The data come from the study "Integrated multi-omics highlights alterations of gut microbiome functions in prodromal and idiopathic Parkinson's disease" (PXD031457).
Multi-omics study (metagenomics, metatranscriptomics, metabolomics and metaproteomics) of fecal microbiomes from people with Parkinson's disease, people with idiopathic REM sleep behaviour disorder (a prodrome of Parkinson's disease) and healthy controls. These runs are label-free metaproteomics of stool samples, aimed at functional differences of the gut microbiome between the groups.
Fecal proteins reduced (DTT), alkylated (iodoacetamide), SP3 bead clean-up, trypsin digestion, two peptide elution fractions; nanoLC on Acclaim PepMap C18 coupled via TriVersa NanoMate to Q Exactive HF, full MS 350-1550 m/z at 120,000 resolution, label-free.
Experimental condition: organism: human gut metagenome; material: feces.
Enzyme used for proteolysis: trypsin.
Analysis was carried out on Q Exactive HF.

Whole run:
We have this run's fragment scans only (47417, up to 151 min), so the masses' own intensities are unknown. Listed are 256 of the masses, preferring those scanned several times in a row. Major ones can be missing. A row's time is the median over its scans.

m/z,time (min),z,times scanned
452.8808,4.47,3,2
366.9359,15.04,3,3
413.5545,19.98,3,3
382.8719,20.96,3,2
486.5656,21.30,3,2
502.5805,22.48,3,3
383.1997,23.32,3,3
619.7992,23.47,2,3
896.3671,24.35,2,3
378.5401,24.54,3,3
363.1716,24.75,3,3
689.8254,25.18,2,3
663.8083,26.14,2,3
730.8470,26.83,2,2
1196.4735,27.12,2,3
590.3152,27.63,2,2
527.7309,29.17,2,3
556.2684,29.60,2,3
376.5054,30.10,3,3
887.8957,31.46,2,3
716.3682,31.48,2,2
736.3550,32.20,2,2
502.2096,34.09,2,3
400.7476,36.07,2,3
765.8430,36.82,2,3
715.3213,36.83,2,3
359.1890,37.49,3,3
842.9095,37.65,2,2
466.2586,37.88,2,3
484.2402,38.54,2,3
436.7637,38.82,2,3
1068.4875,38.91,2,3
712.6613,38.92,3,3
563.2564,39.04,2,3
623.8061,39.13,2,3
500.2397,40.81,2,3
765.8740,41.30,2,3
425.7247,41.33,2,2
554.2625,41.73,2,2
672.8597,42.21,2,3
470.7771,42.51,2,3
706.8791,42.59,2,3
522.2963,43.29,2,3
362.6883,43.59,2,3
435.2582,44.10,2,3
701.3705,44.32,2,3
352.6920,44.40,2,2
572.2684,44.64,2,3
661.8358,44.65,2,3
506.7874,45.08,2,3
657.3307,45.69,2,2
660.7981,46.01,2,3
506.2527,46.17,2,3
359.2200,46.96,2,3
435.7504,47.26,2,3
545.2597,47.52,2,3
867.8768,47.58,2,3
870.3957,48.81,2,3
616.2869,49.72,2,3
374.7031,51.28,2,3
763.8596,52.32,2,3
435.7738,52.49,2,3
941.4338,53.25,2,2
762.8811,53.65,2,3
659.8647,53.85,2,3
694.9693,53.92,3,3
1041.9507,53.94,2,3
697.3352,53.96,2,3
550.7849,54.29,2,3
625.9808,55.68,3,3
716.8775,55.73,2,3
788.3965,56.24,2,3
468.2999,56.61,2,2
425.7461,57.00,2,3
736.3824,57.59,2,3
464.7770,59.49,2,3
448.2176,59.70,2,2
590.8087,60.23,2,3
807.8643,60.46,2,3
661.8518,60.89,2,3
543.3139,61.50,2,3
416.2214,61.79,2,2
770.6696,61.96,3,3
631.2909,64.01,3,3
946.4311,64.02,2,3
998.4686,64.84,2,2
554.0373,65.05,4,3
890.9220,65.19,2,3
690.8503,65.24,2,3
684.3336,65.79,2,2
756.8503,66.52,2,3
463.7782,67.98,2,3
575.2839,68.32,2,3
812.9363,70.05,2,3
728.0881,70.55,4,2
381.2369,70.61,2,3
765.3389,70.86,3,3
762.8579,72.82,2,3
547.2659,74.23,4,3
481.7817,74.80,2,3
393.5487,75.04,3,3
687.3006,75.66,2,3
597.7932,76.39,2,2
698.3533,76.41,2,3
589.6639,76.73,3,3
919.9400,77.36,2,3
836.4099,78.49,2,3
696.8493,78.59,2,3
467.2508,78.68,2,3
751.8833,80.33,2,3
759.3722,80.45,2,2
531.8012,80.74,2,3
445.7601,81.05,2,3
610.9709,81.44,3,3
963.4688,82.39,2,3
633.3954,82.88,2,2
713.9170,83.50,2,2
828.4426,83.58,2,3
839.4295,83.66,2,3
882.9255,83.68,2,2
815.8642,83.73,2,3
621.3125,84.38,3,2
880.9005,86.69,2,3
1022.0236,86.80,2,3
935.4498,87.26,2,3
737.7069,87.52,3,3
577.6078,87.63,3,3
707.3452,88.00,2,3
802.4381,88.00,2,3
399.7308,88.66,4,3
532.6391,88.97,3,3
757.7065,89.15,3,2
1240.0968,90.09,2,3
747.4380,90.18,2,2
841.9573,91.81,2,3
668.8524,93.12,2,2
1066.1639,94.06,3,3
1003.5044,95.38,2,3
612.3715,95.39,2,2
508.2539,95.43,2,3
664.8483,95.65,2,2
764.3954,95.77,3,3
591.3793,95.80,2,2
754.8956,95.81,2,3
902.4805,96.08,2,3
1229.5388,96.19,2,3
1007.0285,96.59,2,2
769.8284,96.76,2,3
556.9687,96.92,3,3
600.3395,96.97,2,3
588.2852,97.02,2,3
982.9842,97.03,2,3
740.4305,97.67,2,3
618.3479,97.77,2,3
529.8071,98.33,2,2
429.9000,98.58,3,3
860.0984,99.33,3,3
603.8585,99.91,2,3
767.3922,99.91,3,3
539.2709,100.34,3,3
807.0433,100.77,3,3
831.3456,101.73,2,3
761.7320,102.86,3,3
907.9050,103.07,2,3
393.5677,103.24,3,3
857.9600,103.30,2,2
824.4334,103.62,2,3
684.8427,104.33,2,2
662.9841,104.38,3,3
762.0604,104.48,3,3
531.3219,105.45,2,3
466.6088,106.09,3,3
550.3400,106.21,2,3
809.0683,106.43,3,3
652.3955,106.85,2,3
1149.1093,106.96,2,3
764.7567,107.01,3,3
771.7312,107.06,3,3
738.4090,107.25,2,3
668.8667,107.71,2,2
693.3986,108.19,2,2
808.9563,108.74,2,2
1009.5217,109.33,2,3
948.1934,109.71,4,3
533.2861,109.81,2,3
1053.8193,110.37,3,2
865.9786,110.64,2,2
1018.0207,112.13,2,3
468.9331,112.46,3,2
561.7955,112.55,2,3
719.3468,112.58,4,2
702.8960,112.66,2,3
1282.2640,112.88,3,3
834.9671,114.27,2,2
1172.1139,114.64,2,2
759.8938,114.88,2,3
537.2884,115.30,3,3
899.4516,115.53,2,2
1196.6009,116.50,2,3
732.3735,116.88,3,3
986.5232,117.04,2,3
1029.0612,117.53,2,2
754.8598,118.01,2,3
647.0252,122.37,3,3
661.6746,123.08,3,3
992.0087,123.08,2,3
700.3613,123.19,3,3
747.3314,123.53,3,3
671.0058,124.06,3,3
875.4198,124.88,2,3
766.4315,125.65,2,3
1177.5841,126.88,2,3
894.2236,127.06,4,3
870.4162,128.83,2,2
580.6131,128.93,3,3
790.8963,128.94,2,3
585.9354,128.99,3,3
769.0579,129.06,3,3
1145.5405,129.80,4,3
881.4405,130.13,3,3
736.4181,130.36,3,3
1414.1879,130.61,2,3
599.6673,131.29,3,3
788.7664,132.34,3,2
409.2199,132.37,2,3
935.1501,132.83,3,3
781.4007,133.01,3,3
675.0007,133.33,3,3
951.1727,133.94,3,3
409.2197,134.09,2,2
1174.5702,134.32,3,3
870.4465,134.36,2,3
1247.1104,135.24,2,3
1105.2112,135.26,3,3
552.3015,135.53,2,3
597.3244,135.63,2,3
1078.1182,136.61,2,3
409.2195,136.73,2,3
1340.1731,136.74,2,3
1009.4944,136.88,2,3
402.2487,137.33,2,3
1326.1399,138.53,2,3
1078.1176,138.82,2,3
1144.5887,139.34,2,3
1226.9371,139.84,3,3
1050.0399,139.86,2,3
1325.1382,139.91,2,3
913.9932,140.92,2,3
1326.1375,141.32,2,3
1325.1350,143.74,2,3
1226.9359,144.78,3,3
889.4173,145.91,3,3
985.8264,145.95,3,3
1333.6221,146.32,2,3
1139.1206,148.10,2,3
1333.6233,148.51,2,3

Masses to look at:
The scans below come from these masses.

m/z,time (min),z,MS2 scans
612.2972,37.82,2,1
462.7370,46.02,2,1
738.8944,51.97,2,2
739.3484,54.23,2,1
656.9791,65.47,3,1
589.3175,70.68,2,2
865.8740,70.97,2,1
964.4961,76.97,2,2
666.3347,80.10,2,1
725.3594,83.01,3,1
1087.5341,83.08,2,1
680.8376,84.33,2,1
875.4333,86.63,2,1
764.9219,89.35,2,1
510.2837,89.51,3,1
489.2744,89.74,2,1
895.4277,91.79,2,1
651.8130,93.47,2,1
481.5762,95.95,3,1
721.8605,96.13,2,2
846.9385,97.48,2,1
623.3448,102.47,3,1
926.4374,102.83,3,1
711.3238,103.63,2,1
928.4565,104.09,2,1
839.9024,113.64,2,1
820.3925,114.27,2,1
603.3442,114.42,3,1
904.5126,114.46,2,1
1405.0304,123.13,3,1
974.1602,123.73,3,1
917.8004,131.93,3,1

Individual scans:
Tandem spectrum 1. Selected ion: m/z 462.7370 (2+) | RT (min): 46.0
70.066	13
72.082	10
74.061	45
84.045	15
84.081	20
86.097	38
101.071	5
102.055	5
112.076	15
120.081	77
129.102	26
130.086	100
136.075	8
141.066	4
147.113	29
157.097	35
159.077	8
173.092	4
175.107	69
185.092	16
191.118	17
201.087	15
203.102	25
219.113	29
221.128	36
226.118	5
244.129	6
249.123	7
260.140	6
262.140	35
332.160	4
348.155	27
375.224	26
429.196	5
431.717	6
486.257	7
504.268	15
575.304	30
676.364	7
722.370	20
Fragment matches: 147.113 (y1) | 262.140 (y2) | 375.224 (y3) | 504.268 (y4) | 575.304 (y5) | 722.370 (y6) | 203.102 (b2) | 129.102 (y1-18) | 130.086 (y1-17) | 244.129 (y2-18) | 486.257 (y4-18) | 185.092 (b2-18) | 332.160 (b3-18) | 74.061 (a1) | 175.107 (a2) | 173.092 (AE-28 internal) | 191.118 (FA-28 internal) | 201.087 (AE internal) | 219.113 (FA internal) | 221.128 (TF-28 internal) | 249.123 (TF internal) | 348.155 (FAE internal) | 429.196 (AELD internal) | 84.045 (E-18 immonium) | 84.081 (K-17 immonium) | 86.097 (L/I immonium) | 102.055 (E immonium) | 120.081 (F immonium)
Top candidate: TTFAELDK [0.99]

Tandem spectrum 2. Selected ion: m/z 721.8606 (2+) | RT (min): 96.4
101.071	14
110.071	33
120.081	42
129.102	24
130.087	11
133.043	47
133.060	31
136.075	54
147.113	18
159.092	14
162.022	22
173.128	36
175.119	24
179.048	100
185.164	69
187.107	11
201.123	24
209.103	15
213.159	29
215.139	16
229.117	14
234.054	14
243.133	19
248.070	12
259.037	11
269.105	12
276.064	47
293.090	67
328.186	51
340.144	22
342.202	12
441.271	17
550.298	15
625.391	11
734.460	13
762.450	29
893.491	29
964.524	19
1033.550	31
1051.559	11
Fragment matches: 179.048 (y1) | 293.090 (y2) | 213.159 (b2) | 328.186 (b3) | 441.271 (b4) | 625.391 (b6) | 762.450 (b7) | 893.491 (b8) | 964.524 (b9) | 1051.559 (b10) | 276.064 (y2-17) | 1033.550 (b10-18) | 185.164 (a2) | 187.107 (SV internal) | 201.123 (LD-28 internal) | 209.103 (AH internal) | 229.117 (LD internal) | 269.105 (HM internal) | 340.144 (AHM internal) | 342.202 (LDL internal) | 110.071 (H immonium) | 133.043 (C(cam) immonium)
Top candidate: VLDLIAHMASVNC[Carbamidomethyl] [0.99]

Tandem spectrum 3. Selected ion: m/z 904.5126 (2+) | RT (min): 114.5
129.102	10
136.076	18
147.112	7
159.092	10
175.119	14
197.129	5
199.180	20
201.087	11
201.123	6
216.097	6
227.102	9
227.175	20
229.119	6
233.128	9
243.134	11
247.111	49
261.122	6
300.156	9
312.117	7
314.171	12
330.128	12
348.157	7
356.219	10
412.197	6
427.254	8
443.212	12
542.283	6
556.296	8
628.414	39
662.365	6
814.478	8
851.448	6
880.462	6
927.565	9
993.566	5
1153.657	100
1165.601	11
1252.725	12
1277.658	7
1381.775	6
Fragment matches: 175.119 (y1) | 628.414 (y6) | 814.478 (y8) | 927.565 (y9) | 1153.657 (y11) | 1252.725 (y12) | 1381.775 (y13) | 227.175 (b2) | 356.219 (b3) | 427.254 (b4) | 556.296 (b5) | 199.180 (a2) | 197.129 (VP internal) | 201.087 (EA internal) | 201.123 (EV-28 internal) | 227.102 (PE internal) | 229.119 (EV internal) | 243.134 (LE internal) | 300.156 (AEV internal) | 312.117 (EAE-18 internal) | 314.171 (LEA internal) | 330.128 (EAE internal) | 443.212 (LEAE internal)
Top candidate: LLEAEVPEIADGLVAIR [0.99]

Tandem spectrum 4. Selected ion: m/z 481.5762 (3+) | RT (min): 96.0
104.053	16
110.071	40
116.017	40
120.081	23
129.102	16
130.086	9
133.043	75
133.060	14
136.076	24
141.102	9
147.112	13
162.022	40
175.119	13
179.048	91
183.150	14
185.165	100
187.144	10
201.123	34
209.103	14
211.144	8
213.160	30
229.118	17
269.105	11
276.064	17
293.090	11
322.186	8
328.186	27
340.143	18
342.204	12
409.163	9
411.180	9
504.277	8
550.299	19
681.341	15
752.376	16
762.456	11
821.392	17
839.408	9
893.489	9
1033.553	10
Same neutral mass as scan 2, at another charge and at about the same time. Recurring here: scan 2's b2, b3, b7, b8, y1 and y2.
Fragment matches: 179.048 (y1) | 293.090 (y2) | 213.160 (b2) | 328.186 (b3) | 762.456 (b7) | 893.489 (b8) | 276.064 (y2-17) | 1033.553 (b10-18) | 185.165 (a2) | 201.123 (LD-28 internal) | 209.103 (AH internal) | 229.118 (LD internal) | 269.105 (HM internal) | 322.186 (IAH internal) | 340.143 (AHM internal) | 342.204 (LDL internal) | 411.180 (AHMA internal) | 104.053 (M immonium) | 110.071 (H immonium) | 133.043 (C(cam) immonium)
Top candidate: VLDLIAHMASVNC[Carbamidomethyl] [0.99]

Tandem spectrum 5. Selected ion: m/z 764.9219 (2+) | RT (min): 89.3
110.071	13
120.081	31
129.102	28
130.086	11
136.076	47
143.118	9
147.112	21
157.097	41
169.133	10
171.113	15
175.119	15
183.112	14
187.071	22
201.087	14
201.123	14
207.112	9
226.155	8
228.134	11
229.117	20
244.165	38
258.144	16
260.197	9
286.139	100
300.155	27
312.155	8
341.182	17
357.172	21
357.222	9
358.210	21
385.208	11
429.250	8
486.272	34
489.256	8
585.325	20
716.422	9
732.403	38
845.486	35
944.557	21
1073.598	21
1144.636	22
Fragment matches: 147.112 (y1) | 244.165 (y2) | 358.210 (y3) | 429.250 (y4) | 486.272 (y5) | 732.403 (y7) | 845.486 (y8) | 944.557 (y9) | 1073.598 (y10) | 1144.636 (y11) | 157.097 (b2) | 286.139 (b3) | 385.208 (b4) | 130.086 (y1-17) | 226.155 (y2-18) | 341.182 (y3-17) | 129.102 (a2) | 258.144 (a3) | 143.118 (VA-28 internal) | 171.113 (VA internal) | 187.071 (GE internal) | 201.087 (AE internal) | 201.123 (EV-28 internal) | 228.134 (VGA internal) | 229.117 (EV internal) | 300.155 (EVA internal) | 120.081 (F immonium)
Top candidate: VGEVAEVIFVGANPK [0.99]

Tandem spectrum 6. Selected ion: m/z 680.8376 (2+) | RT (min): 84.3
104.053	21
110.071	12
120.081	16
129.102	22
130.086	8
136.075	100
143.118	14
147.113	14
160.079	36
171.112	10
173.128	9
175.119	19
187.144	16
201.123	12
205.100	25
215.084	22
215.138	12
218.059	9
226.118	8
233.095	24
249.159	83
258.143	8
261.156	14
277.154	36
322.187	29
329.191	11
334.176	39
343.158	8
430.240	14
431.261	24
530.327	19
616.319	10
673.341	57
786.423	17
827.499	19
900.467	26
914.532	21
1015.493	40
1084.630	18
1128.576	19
Fragment matches: 175.119 (y1) | 329.191 (y3) | 430.240 (y4) | 616.319 (y5) | 673.341 (y6) | 786.423 (y7) | 900.467 (y8) | 1015.493 (y9) | 1128.576 (y10) | 233.095 (b2) | 215.084 (b2-18) | 205.100 (a2) | 343.158 (IDN internal) | 104.053 (M immonium)
Top candidate: MTIDNLGWTGPR [0.99]

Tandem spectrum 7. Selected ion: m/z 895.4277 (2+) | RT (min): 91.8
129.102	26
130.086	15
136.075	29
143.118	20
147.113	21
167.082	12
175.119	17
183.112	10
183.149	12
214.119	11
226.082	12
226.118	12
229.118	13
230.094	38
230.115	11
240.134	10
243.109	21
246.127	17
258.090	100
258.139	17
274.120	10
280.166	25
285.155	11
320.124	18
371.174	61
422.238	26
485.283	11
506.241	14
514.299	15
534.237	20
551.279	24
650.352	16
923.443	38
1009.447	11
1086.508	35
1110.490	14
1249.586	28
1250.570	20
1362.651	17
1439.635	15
Fragment matches: 147.113 (y1) | 422.238 (y3) | 551.279 (y4) | 650.352 (y5) | 923.443 (y8) | 1086.508 (y9) | 1249.586 (y10) | 1362.651 (y11) | 129.102 (y1-18) | 130.086 (y1-17) | 143.118 (a2) | 371.174 (IPC[Carbamidomethyl] internal) | 534.237 (PC[Carbamidomethyl]IY internal) | 136.075 (Y immonium)
Top candidate: GIPC[Carbamidomethyl]IYYGSEVEFQK [0.99]

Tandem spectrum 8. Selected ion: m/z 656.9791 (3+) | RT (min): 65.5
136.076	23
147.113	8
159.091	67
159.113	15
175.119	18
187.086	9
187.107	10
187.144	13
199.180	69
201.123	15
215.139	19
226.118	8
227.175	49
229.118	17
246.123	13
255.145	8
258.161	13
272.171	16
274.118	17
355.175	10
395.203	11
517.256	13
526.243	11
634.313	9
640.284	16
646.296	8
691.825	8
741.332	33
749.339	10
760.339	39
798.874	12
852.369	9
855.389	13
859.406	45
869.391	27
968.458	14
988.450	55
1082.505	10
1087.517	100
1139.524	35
Fragment matches: 175.119 (y1) | 395.203 (y3) | 526.243 (y4) | 640.284 (y5) | 741.332 (y6) | 869.391 (y7) | 968.458 (y8) | 1082.505 (y9) | 1139.524 (y10) | 634.313 (y11^2) | 691.825 (y12^2) | 749.339 (y13^2) | 798.874 (y14^2) | 187.107 (b2) | 852.369 (y7-17) | 355.175 (b3-18) | 159.113 (a2) | 136.076 (Y immonium) | 159.091 (W immonium)
Top candidate: VSWVDDKGNVQTNMGYR [0.99]
Probable co-eluting peptide: IIVEVNENMPR, 2+, precursor 657.35. Ions: 227.175 (b2) | 272.171 (y2) | 517.256 (y4) | 646.296 (y5) | 760.339 (y6) | 859.406 (y7) | 988.450 (y8) | 1087.517 (y9)

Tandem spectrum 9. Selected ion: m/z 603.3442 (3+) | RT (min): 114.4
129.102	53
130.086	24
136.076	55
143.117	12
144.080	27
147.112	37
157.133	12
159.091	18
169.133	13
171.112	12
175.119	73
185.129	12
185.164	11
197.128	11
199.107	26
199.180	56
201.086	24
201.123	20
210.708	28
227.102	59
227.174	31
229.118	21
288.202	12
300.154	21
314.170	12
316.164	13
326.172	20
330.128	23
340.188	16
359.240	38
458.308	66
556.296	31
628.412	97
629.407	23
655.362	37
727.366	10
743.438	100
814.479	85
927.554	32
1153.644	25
The same neutral mass as scan 3, at another charge and at about the same time. Recurring here: that scan's b2, b5, y1, y6, y8, y9 and y11.
Fragment matches: 175.119 (y1) | 288.202 (y2) | 359.240 (y3) | 458.308 (y4) | 628.412 (y6) | 743.438 (y7) | 814.479 (y8) | 927.554 (y9) | 1153.644 (y11) | 227.174 (b2) | 556.296 (b5) | 655.362 (b6) | 199.180 (a2) | 143.117 (GL-28 internal) | 157.133 (IA-28 internal) | 169.133 (VP-28 internal) | 171.112 (GL internal) | 185.129 (IA internal) | 197.128 (VP internal) | 199.107 (PE-28 internal) | 201.086 (EA internal) | 201.123 (EV-28 internal) | 227.102 (PE internal) | 229.118 (EV internal) | 300.154 (AEV internal) | 314.170 (LEA internal) | 326.172 (EVP internal) | 330.128 (EAE internal) | 340.188 (PEI internal)
Top candidate: LLEAEVPEIADGLVAIR [0.99]

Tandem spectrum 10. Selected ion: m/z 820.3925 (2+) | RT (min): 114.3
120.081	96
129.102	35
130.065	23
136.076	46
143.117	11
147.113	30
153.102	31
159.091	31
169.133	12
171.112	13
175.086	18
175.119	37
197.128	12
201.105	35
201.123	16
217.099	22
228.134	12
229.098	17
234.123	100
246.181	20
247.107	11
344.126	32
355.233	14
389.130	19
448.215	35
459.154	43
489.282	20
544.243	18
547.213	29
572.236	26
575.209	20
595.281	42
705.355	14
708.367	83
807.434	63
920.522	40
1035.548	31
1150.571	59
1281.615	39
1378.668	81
Fragment matches: 175.119 (y1) | 448.215 (y4) | 595.281 (y5) | 708.367 (y6) | 807.434 (y7) | 920.522 (y8) | 1035.548 (y9) | 1150.571 (y10) | 1281.615 (y11) | 1378.668 (y12) | 234.123 (a2) | 201.105 (PM-28 internal) | 229.098 (PM internal) | 344.126 (PMD internal) | 459.154 (PMDD internal) | 572.236 (PMDDL internal) | 120.081 (F immonium)
Top candidate: NFPMDDLVLFGSER [0.99]

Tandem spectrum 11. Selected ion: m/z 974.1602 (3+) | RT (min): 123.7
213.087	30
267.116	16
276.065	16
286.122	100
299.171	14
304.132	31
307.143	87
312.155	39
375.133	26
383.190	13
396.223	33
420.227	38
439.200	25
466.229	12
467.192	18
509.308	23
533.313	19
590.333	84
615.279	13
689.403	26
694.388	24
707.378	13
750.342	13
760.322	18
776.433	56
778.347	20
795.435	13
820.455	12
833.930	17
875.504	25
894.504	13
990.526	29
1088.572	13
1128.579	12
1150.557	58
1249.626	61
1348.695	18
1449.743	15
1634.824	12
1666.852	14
Fragment matches: 307.143 (y2) | 420.227 (y3) | 533.313 (y4) | 590.333 (y5) | 689.403 (y6) | 776.433 (y7) | 875.504 (y8) | 990.526 (y9) | 1150.557 (y10) | 1249.626 (y11) | 1348.695 (y12) | 1449.743 (y13) | 1634.824 (y15) | 304.132 (b3) | 467.192 (b4) | 778.347 (b7) | 286.122 (b3-18) | 439.200 (a4) | 213.087 (PD internal) | 276.065 (C[Carbamidomethyl]D internal) | 299.171 (IGQ internal) | 312.155 (PDV internal) | 375.133 (VC[Carbamidomethyl]D internal) | 396.223 (PIGQ internal) | 509.308 (PIGQL internal)
Top candidate: ATMYPDVPIGQLGQTVVC[Carbamidomethyl]DVSVGLIC[Carbamidomethyl]K [0.99]

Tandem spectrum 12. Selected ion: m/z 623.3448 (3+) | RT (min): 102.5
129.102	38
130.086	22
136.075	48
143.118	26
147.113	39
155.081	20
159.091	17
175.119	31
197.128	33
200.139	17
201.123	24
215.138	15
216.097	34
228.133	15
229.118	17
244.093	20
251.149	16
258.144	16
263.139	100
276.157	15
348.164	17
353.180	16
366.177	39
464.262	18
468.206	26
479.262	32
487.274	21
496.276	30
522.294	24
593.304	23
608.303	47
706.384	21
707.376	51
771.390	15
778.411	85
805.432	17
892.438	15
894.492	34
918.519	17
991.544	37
Fragment matches: 147.113 (y1) | 276.157 (y2) | 522.294 (y4) | 894.492 (y8) | 991.544 (y9) | 496.276 (y9^2) | 229.118 (b2) | 366.177 (b3) | 479.262 (b4) | 608.303 (b5) | 707.376 (b6) | 778.411 (b7) | 129.102 (y1-18) | 130.086 (y1-17) | 258.144 (y2-18) | 487.274 (y9-18^2) | 348.164 (b3-18) | 201.123 (a2) | 155.081 (PG internal) | 197.128 (VP internal) | 215.138 (TL internal) | 251.149 (HL internal)
Top candidate: EVHLEVAVPGTTLFVEK [0.98]

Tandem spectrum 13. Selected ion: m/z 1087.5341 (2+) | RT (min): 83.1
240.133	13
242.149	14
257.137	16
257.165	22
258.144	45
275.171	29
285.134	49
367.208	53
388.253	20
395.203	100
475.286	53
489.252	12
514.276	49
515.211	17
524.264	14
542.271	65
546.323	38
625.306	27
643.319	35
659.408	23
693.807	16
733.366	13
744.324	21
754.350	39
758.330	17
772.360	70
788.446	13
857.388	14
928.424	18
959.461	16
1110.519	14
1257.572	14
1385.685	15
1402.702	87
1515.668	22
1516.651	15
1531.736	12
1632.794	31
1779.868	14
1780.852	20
Fragment matches: 275.171 (y2) | 388.253 (y3) | 475.286 (y4) | 546.323 (y5) | 659.408 (y6) | 788.446 (y7) | 1402.702 (y13) | 1531.736 (y14) | 1632.794 (y15) | 1779.868 (y16) | 258.144 (b3) | 395.203 (b4) | 542.271 (b5) | 643.319 (b6) | 772.360 (b7) | 1257.572 (b12) | 693.807 (b13^2) | 1515.668 (b14) | 758.330 (b14^2) | 1385.685 (y13-17) | 240.133 (b3-18) | 524.264 (b5-18) | 625.306 (b6-18) | 754.350 (b7-18) | 1110.519 (b11-18) | 367.208 (a4) | 514.276 (a5) | 242.149 (LQ internal) | 257.137 (HF-28 internal) | 285.134 (HF internal)
Top candidate: TGVHFTEPTGTEEELASLQK [0.99]

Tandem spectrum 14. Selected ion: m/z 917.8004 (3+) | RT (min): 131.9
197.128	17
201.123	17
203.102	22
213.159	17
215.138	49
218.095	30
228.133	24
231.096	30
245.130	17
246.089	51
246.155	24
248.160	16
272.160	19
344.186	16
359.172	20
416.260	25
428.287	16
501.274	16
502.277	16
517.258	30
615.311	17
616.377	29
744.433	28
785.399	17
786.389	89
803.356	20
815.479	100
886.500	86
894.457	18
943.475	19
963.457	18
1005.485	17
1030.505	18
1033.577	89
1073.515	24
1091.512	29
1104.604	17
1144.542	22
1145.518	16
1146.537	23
Fragment matches: 246.155 (y2) | 416.260 (y4) | 616.377 (y6) | 744.433 (y7) | 815.479 (y8) | 886.500 (y9) | 1033.577 (y10) | 1104.604 (y11) | 272.160 (b3) | 1091.512 (b10) | 1073.515 (b10-18) | 197.128 (LT-18 internal) | 201.123 (SI internal) | 215.138 (LT internal)
Top candidate: TGLTIDDFDLIEANEAFAAQSIAVAR [0.90]

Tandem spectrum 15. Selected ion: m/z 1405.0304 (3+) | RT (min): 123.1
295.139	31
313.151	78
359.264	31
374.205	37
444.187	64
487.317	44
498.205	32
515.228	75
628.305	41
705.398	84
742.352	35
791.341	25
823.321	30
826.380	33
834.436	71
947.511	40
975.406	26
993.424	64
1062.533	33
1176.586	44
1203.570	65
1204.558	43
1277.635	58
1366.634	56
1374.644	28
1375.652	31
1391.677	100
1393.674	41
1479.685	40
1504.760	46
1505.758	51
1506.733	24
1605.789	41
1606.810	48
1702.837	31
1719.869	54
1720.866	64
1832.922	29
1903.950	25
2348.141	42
Fragment matches: 359.264 (y3) | 487.317 (y4) | 705.398 (y6) | 834.436 (y7) | 947.511 (y8) | 1062.533 (y9) | 1176.586 (y10) | 1277.635 (y11) | 1391.677 (y12) | 1504.760 (y13) | 1605.789 (y14) | 1719.869 (y15) | 1832.922 (y16) | 1903.950 (y17) | 1505.758 (y27^2) | 993.424 (b10) | 1203.570 (b12) | 1366.634 (b13) | 1479.685 (b14) | 1374.644 (y12-17) | 1702.837 (y15-17) | 975.406 (b10-18) | 374.205 (PLY internal) | 1375.652 (y12-17 13C) | 1720.866 (y15 13C)
Top candidate: GIGSFNSSQDPLYIIDGVPTTM[Oxidation]ALNTLNTNDIESMQVLK [0.90]

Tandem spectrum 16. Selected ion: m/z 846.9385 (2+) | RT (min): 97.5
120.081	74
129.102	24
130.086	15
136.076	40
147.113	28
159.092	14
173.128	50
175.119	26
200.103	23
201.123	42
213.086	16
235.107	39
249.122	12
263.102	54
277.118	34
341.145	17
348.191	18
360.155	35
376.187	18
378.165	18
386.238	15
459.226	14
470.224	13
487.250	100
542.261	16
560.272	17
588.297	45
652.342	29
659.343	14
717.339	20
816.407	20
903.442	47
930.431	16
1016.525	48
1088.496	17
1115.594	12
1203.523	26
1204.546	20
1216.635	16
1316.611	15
Fragment matches: 147.113 (y1) | 487.250 (y4) | 588.297 (y5) | 717.339 (y6) | 816.407 (y7) | 903.442 (y8) | 1016.525 (y9) | 1115.594 (y10) | 1216.635 (y11) | 201.123 (b2) | 348.191 (b3) | 129.102 (y1-18) | 130.086 (y1-17) | 470.224 (y4-17) | 459.226 (b4-18) | 560.272 (b5-18) | 659.343 (b6-18) | 173.128 (a2) | 249.122 (FE-28 internal) | 277.118 (FE internal) | 341.145 (PNE internal) | 360.155 (FET-18 internal) | 378.165 (FET internal) | 120.081 (F immonium)
Top candidate: SIFETVISVETPNEK [0.99]

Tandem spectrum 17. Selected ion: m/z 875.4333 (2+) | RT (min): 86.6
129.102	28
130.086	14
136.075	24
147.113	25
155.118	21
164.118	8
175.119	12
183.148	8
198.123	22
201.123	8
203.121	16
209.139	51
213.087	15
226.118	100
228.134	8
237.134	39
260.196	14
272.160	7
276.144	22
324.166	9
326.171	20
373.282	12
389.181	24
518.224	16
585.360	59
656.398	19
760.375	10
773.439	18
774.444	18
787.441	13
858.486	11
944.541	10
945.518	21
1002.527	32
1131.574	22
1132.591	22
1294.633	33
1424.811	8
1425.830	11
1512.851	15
Fragment matches: 147.113 (y1) | 260.196 (y2) | 373.282 (y3) | 585.360 (y5) | 656.398 (y6) | 787.441 (y7) | 858.486 (y8) | 945.518 (y9) | 1002.527 (y10) | 1131.574 (y11) | 1294.633 (y12) | 760.375 (y14^2) | 129.102 (y1-18) | 130.086 (y1-17) | 203.121 (a2) | 326.171 (PDL internal) | 389.181 (PQY internal) | 518.224 (PQYE internal) | 136.075 (Y immonium)
Top candidate: VMPQYEGSAMAPDLLK [0.99]

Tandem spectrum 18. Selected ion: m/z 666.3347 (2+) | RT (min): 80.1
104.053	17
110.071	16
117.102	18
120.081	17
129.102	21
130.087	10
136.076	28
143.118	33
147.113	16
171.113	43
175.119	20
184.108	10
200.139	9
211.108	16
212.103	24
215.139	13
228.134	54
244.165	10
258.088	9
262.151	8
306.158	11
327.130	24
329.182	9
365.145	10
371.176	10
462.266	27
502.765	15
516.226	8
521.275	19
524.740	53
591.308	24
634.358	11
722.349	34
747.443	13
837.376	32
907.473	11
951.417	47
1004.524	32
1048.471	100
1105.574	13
Fragment matches: 175.119 (y1) | 262.151 (y2) | 462.266 (y4) | 591.308 (y5) | 722.349 (y6) | 837.376 (y7) | 951.417 (y8) | 1048.471 (y9) | 524.740 (y9^2) | 171.113 (b2) | 516.226 (y9-17^2) | 143.118 (a2) | 184.108 (PN-28 internal) | 212.103 (PN internal) | 327.130 (PND internal) | 104.053 (M immonium)
Top candidate: GLLPNDMESLSR [0.99]

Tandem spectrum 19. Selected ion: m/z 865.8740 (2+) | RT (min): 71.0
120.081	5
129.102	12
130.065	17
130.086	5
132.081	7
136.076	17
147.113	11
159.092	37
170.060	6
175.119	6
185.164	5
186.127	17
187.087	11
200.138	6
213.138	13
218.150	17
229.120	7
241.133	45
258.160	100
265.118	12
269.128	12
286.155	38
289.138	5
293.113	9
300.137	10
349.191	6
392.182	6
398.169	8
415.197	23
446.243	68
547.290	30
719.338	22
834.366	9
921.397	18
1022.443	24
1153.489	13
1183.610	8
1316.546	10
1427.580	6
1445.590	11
Fragment matches: 147.113 (y1) | 218.150 (y2) | 349.191 (y3) | 446.243 (y4) | 547.290 (y5) | 719.338 (y7) | 834.366 (y8) | 921.397 (y9) | 1022.443 (y10) | 1153.489 (y11) | 1316.546 (y12) | 1445.590 (y13) | 286.155 (b2) | 415.197 (b3) | 129.102 (y1-18) | 130.086 (y1-17) | 200.138 (y2-18) | 1427.580 (y13-18) | 258.160 (a2) | 265.118 (EY-28 internal) | 293.113 (EY internal) | 300.137 (PMA internal) | 392.182 (VEY internal) | 136.076 (Y immonium) | 159.092 (W immonium)
Top candidate: WVEYMTSDGDTPMAK [0.99]

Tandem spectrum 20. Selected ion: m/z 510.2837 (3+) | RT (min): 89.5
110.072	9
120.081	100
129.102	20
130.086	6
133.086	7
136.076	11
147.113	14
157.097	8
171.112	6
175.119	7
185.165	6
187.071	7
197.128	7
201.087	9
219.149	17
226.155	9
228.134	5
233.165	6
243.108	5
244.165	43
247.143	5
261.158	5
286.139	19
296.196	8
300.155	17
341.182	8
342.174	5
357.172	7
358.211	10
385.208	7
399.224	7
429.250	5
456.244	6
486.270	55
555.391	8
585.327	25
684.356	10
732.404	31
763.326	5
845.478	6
The same neutral mass as scan 5, at another charge and at about the same time. The peaks in common include scan 5's b3, b4, y1, y2, y3, y4, y5 and y7.
Fragment matches: 147.113 (y1) | 244.165 (y2) | 358.211 (y3) | 429.250 (y4) | 486.270 (y5) | 732.404 (y7) | 157.097 (b2) | 286.139 (b3) | 385.208 (b4) | 456.244 (b5) | 684.356 (b7) | 130.086 (y1-17) | 226.155 (y2-18) | 341.182 (y3-17) | 129.102 (a2) | 171.112 (VA internal) | 187.071 (GE internal) | 201.087 (AE internal) | 219.149 (FV-28 internal) | 228.134 (VGA internal) | 233.165 (IF-28 internal) | 243.108 (GAN internal) | 247.143 (FV internal) | 261.158 (IF internal) | 300.155 (EVA internal) | 342.174 (VGAN internal) | 399.224 (VAEV internal) | 120.081 (F immonium)
Top candidate: VGEVAEVIFVGANPK [0.99]

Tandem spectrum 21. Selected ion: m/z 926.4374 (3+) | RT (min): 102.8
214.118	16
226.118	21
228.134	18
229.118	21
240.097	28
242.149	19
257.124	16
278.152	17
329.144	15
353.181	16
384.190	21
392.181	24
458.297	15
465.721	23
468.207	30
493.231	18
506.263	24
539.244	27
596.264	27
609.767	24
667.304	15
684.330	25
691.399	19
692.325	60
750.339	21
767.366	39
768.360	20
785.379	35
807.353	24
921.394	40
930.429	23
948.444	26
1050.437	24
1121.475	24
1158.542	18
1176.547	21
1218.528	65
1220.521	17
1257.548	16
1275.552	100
Fragment matches: 278.152 (y2) | 506.263 (y4) | 692.325 (y6) | 807.353 (y7) | 921.394 (y8) | 1050.437 (y9) | 1121.475 (y10) | 1218.528 (y11) | 609.767 (y11^2) | 1275.552 (y12) | 257.124 (b2) | 684.330 (b7) | 785.379 (b8) | 948.444 (b9) | 1176.547 (b11) | 1257.548 (y12-18) | 240.097 (b2-17) | 353.181 (b3-17) | 468.207 (b4-17) | 539.244 (b5-17) | 596.264 (b6-17) | 667.304 (b7-17) | 767.366 (b8-18) | 930.429 (b9-18) | 1158.542 (b11-18) | 214.118 (VN internal) | 226.118 (GPA internal) | 228.134 (NI internal) | 229.118 (LD internal) | 242.149 (QL internal) | 329.144 (DVN internal) | 392.181 (YLD internal) | 493.231 (TYLD internal)
Top candidate: QQLDAGATYLDVNIGPAENDGEDLMK [0.99]

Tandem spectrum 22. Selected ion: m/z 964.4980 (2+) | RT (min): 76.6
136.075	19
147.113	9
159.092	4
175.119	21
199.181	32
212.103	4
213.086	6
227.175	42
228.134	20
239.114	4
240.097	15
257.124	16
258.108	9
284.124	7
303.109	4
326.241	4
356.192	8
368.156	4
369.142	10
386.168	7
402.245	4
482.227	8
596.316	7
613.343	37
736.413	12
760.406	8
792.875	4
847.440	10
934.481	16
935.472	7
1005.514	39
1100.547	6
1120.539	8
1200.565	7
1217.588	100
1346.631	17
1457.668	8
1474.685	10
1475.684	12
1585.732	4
Fragment matches: 175.119 (y1) | 402.245 (y4) | 613.343 (y6) | 760.406 (y7) | 847.440 (y8) | 934.481 (y9) | 1005.514 (y10) | 1120.539 (y11) | 1217.588 (y12) | 1346.631 (y13) | 1474.685 (y14) | 227.175 (b2) | 326.241 (b3) | 596.316 (y6-17) | 1200.565 (y12-17) | 1457.668 (y14-17) | 1585.732 (y15-17) | 792.875 (y15-18^2) | 199.181 (a2) | 212.103 (PN internal) | 213.086 (PD internal) | 228.134 (VQ internal) | 240.097 (QE-18 internal) | 257.124 (QQ internal) | 258.108 (QE internal) | 284.124 (PDA internal) | 356.192 (VQQ internal) | 368.156 (QQE-18 internal) | 386.168 (QQE internal) | 1475.684 (y14 13C)
Top candidate: LLVQQEPDASSFPNGGIR [0.99]

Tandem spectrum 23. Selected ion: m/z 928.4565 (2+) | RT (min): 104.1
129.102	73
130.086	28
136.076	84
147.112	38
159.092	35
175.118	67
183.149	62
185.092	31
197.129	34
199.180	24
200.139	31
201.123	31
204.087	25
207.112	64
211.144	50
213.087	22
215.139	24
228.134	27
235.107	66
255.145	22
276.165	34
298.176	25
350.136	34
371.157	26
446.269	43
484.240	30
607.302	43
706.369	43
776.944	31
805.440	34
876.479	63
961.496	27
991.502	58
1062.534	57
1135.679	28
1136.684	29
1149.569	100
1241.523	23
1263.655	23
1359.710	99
Fragment matches: 175.118 (y1) | 276.165 (y2) | 607.302 (y5) | 706.369 (y6) | 805.440 (y7) | 876.479 (y8) | 991.502 (y9) | 1062.534 (y10) | 1149.569 (y11) | 1359.710 (y13) | 235.107 (b2) | 207.112 (a2) | 183.149 (PL-28 internal) | 185.092 (DP-28 internal) | 201.123 (LS internal) | 211.144 (PL internal) | 213.087 (DP internal) | 298.176 (PLS internal) | 350.136 (SFD internal) | 484.240 (PLSAD internal)
Top candidate: FSFDPLSADAVVTTETR [0.99]

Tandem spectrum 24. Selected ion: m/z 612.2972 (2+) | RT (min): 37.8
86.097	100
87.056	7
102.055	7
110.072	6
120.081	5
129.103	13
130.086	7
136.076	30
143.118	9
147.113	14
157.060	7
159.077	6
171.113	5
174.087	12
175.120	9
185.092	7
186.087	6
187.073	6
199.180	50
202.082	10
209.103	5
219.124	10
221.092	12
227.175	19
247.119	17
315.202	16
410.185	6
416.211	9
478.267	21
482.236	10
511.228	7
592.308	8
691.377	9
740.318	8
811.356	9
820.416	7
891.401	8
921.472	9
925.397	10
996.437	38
Fragment matches: 147.113 (y1) | 478.267 (y4) | 592.308 (y5) | 691.377 (y6) | 820.416 (y7) | 921.472 (y8) | 202.082 (b2) | 129.103 (y1-18) | 130.086 (y1-17) | 87.056 (a1) | 174.087 (a2) | 102.055 (E immonium) | 120.081 (F immonium)
Top candidate: NSTTEVNPSFK [0.99]

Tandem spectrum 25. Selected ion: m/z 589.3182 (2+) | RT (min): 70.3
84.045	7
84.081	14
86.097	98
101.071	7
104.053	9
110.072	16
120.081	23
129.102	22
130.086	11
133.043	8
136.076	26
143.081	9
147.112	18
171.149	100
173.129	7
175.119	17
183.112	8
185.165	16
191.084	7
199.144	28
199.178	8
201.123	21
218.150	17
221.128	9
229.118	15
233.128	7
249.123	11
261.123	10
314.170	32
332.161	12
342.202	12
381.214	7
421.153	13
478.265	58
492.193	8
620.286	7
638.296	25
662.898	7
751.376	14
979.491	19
Fragment matches: 147.112 (y1) | 218.150 (y2) | 381.214 (y3) | 478.265 (y4) | 638.296 (y5) | 751.376 (y6) | 979.491 (y8) | 199.144 (b2) | 314.170 (b3) | 129.102 (y1-18) | 130.086 (y1-17) | 201.123 (y2-17) | 171.149 (a2) | 229.118 (DL internal) | 233.128 (PY-28 internal) | 261.123 (PY internal) | 332.161 (PYA internal) | 342.202 (DLI internal) | 421.153 (C[Carbamidomethyl]PY internal) | 492.193 (C[Carbamidomethyl]PYA internal) | 84.081 (K-17 immonium) | 86.097 (L/I immonium) | 133.043 (C(cam) immonium) | 136.076 (Y immonium)
Top candidate: VVDLIC[Carbamidomethyl]PYAK [0.99]

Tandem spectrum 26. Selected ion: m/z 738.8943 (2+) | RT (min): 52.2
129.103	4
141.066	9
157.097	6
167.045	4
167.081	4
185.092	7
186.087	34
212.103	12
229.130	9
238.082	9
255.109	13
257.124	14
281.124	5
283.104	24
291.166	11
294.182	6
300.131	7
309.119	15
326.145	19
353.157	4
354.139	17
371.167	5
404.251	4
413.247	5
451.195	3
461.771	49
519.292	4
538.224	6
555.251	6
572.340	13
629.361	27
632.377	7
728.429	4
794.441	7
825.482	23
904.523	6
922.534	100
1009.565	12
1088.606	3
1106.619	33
Fragment matches: 291.166 (y3) | 404.251 (y4) | 572.340 (y6) | 629.361 (y7) | 728.429 (y8) | 825.482 (y9) | 413.247 (y9^2) | 922.534 (y10) | 461.771 (y10^2) | 1009.565 (y11) | 1106.619 (y12) | 186.087 (b3) | 257.124 (b4) | 371.167 (b5) | 555.251 (b7) | 129.103 (y1-18) | 904.523 (y10-18) | 1088.606 (y12-18) | 353.157 (b5-18) | 354.139 (b5-17) | 451.195 (b6-17) | 538.224 (b7-17) | 229.130 (a4) | 157.097 (VG internal) | 167.081 (PS-18 internal) | 185.092 (PS internal) | 212.103 (NP internal) | 294.182 (PPV internal) | 519.292 (PPVGPA internal)
Top candidate: GGAANPSPPVGPALGSK [0.99]

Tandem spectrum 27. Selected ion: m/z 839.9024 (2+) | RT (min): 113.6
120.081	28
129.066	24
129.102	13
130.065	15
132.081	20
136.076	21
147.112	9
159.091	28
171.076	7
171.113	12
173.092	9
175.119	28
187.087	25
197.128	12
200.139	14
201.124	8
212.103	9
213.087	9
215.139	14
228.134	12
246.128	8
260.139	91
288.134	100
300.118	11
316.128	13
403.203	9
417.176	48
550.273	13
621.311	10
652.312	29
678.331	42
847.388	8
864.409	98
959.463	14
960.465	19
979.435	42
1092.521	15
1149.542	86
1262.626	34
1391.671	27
Fragment matches: 175.119 (y1) | 403.203 (y3) | 550.273 (y4) | 621.311 (y5) | 678.331 (y6) | 864.409 (y7) | 979.435 (y8) | 1092.521 (y9) | 1149.542 (y10) | 1262.626 (y11) | 1391.671 (y12) | 288.134 (b2) | 417.176 (b3) | 847.388 (y7-17) | 260.139 (a2) | 129.066 (GA internal) | 171.113 (IG internal) | 316.128 (WE internal) | 120.081 (F immonium) | 159.091 (W immonium)
Top candidate: TWEIGLDWGAFNNR [0.99]

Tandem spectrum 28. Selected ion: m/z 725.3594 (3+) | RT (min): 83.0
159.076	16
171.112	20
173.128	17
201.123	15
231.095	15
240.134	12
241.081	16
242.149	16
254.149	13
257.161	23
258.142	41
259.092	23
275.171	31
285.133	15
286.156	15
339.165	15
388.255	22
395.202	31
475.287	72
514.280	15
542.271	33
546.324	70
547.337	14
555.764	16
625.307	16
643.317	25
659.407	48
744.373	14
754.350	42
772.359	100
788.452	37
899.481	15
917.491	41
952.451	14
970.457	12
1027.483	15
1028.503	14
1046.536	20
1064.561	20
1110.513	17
Same neutral mass as scan 13, at another charge and at about the same time. Shared peaks include that scan's b6, b7, y2, y3, y4, y5, y6 and y7.
Fragment matches: 275.171 (y2) | 388.255 (y3) | 475.287 (y4) | 546.324 (y5) | 659.407 (y6) | 788.452 (y7) | 917.491 (y8) | 1046.536 (y9) | 159.076 (b2) | 258.142 (b3) | 395.202 (b4) | 542.271 (b5) | 643.317 (b6) | 772.359 (b7) | 970.457 (b9) | 1027.483 (b10) | 257.161 (y2-18) | 899.481 (y8-18) | 1028.503 (y19-17^2) | 240.134 (b3-18) | 625.307 (b6-18) | 754.350 (b7-18) | 952.451 (b9-18) | 1110.513 (b11-18) | 555.764 (b11-18^2) | 514.280 (a5) | 173.128 (SL-28 internal) | 201.123 (SL internal) | 231.095 (TE internal) | 241.081 (EE-18 internal) | 242.149 (LQ internal) | 259.092 (EE internal) | 285.133 (HF internal)
Top candidate: TGVHFTEPTGTEEELASLQK [0.99]

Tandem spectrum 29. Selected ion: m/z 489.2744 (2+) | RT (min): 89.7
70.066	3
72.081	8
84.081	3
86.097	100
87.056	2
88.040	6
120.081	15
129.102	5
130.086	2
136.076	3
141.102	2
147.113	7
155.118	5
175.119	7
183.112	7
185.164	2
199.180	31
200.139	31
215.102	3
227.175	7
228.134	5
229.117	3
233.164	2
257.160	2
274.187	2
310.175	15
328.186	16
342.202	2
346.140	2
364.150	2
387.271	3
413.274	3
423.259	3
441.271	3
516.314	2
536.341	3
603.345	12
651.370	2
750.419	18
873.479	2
Fragment matches: 175.119 (y1) | 274.187 (y2) | 387.271 (y3) | 516.314 (y4) | 603.345 (y5) | 750.419 (y6) | 228.134 (b2) | 257.160 (y2-17) | 87.056 (a1) | 200.139 (a2) | 342.202 (ELV internal) | 346.140 (FSE-18 internal) | 364.150 (FSE internal) | 72.081 (V immonium) | 86.097 (L/I immonium) | 120.081 (F immonium)
Top candidate: NLFSELVR [0.99]

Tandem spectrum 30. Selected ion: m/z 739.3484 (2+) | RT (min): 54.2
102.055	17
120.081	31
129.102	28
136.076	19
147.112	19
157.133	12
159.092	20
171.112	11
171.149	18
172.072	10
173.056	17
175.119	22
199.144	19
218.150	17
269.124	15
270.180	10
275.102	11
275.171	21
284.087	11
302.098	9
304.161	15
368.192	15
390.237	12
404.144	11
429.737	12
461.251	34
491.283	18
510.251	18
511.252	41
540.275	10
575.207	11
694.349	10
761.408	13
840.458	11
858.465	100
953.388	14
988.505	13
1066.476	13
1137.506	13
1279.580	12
Fragment matches: 147.112 (y1) | 218.150 (y2) | 390.237 (y4) | 491.283 (y5) | 761.408 (y8) | 858.465 (y9) | 429.737 (y9^2) | 173.056 (b2) | 302.098 (b3) | 129.102 (y1-18) | 840.458 (y9-18) | 988.505 (y10-17) | 284.087 (b3-18) | 269.124 (PGN internal) | 368.192 (PGNV internal) | 540.275 (PGNVTA internal) | 102.055 (E immonium) | 120.081 (F immonium)
Top candidate: DGENGFPGNVTATAK [0.99]

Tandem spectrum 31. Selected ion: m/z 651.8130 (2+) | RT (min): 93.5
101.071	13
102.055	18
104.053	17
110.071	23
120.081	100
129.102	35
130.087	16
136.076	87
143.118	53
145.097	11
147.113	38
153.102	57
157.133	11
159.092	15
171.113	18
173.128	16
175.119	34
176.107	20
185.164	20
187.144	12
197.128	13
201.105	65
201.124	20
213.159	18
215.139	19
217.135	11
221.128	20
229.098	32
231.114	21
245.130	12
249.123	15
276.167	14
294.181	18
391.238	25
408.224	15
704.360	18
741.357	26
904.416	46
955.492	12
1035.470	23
Fragment matches: 147.113 (y1) | 294.181 (y2) | 408.224 (y3) | 741.357 (y6) | 904.416 (y7) | 171.113 (b2) | 129.102 (y1-18) | 130.087 (y1-17) | 153.102 (b2-18) | 143.118 (a2) | 102.055 (E immonium) | 104.053 (M immonium) | 120.081 (F immonium) | 136.076 (Y immonium)
Top candidate: GIPMYGFENFK [0.99]

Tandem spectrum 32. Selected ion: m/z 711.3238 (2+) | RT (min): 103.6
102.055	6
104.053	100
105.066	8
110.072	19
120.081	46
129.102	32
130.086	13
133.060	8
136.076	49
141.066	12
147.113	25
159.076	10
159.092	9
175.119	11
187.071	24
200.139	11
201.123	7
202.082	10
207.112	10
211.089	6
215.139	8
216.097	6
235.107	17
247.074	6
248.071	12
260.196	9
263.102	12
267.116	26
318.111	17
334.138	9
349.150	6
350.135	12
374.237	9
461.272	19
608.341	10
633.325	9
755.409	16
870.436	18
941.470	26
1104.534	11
Fragment matches: 147.113 (y1) | 260.196 (y2) | 374.237 (y3) | 461.272 (y4) | 608.341 (y5) | 755.409 (y6) | 870.436 (y7) | 941.470 (y8) | 1104.534 (y9) | 187.071 (b2) | 318.111 (b3) | 129.102 (y1-18) | 130.086 (y1-17) | 159.076 (a2) | 202.082 (SN internal) | 207.112 (YA-28 internal) | 235.107 (YA internal) | 247.074 (DM internal) | 263.102 (DF internal) | 334.138 (ADF internal) | 349.150 (FSN internal) | 350.135 (YAD internal) | 104.053 (M immonium) | 120.081 (F immonium) | 136.076 (Y immonium)
Top candidate: ADMYADFFSNIK [0.99]

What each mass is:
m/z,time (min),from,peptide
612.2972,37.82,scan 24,NSTTEVNPSFK
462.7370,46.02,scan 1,TTFAELDK
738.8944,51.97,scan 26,GGAANPSPPVGPALGSK
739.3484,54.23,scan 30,DGENGFPGNVTATAK
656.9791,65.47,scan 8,VSWVDDKGNVQTNMGYR
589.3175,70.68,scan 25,VVDLIC[Carbamidomethyl]PYAK
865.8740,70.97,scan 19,WVEYMTSDGDTPMAK
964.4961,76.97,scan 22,LLVQQEPDASSFPNGGIR
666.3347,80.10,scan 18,GLLPNDMESLSR
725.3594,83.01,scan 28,TGVHFTEPTGTEEELASLQK
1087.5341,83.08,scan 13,TGVHFTEPTGTEEELASLQK
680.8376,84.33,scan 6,MTIDNLGWTGPR
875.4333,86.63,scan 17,VMPQYEGSAMAPDLLK
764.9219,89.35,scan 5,VGEVAEVIFVGANPK
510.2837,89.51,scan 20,VGEVAEVIFVGANPK
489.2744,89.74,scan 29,NLFSELVR
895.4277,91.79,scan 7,GIPC[Carbamidomethyl]IYYGSEVEFQK
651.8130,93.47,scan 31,GIPMYGFENFK
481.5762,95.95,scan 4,VLDLIAHMASVNC[Carbamidomethyl]
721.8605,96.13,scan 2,VLDLIAHMASVNC[Carbamidomethyl]
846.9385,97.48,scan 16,SIFETVISVETPNEK
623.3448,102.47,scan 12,EVHLEVAVPGTTLFVEK
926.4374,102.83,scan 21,QQLDAGATYLDVNIGPAENDGEDLMK
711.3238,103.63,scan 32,ADMYADFFSNIK
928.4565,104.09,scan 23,FSFDPLSADAVVTTETR
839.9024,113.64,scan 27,TWEIGLDWGAFNNR
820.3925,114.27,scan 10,NFPMDDLVLFGSER
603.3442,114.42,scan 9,LLEAEVPEIADGLVAIR
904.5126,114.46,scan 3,LLEAEVPEIADGLVAIR
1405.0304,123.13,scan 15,GIGSFNSSQDPLYIIDGVPTTM[Oxidation]ALNTLNTNDIESMQVLK
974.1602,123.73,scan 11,ATMYPDVPIGQLGQTVVC[Carbamidomethyl]DVSVGLIC[Carbamidomethyl]K
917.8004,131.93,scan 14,TGLTIDDFDLIEANEAFAAQSIAVAR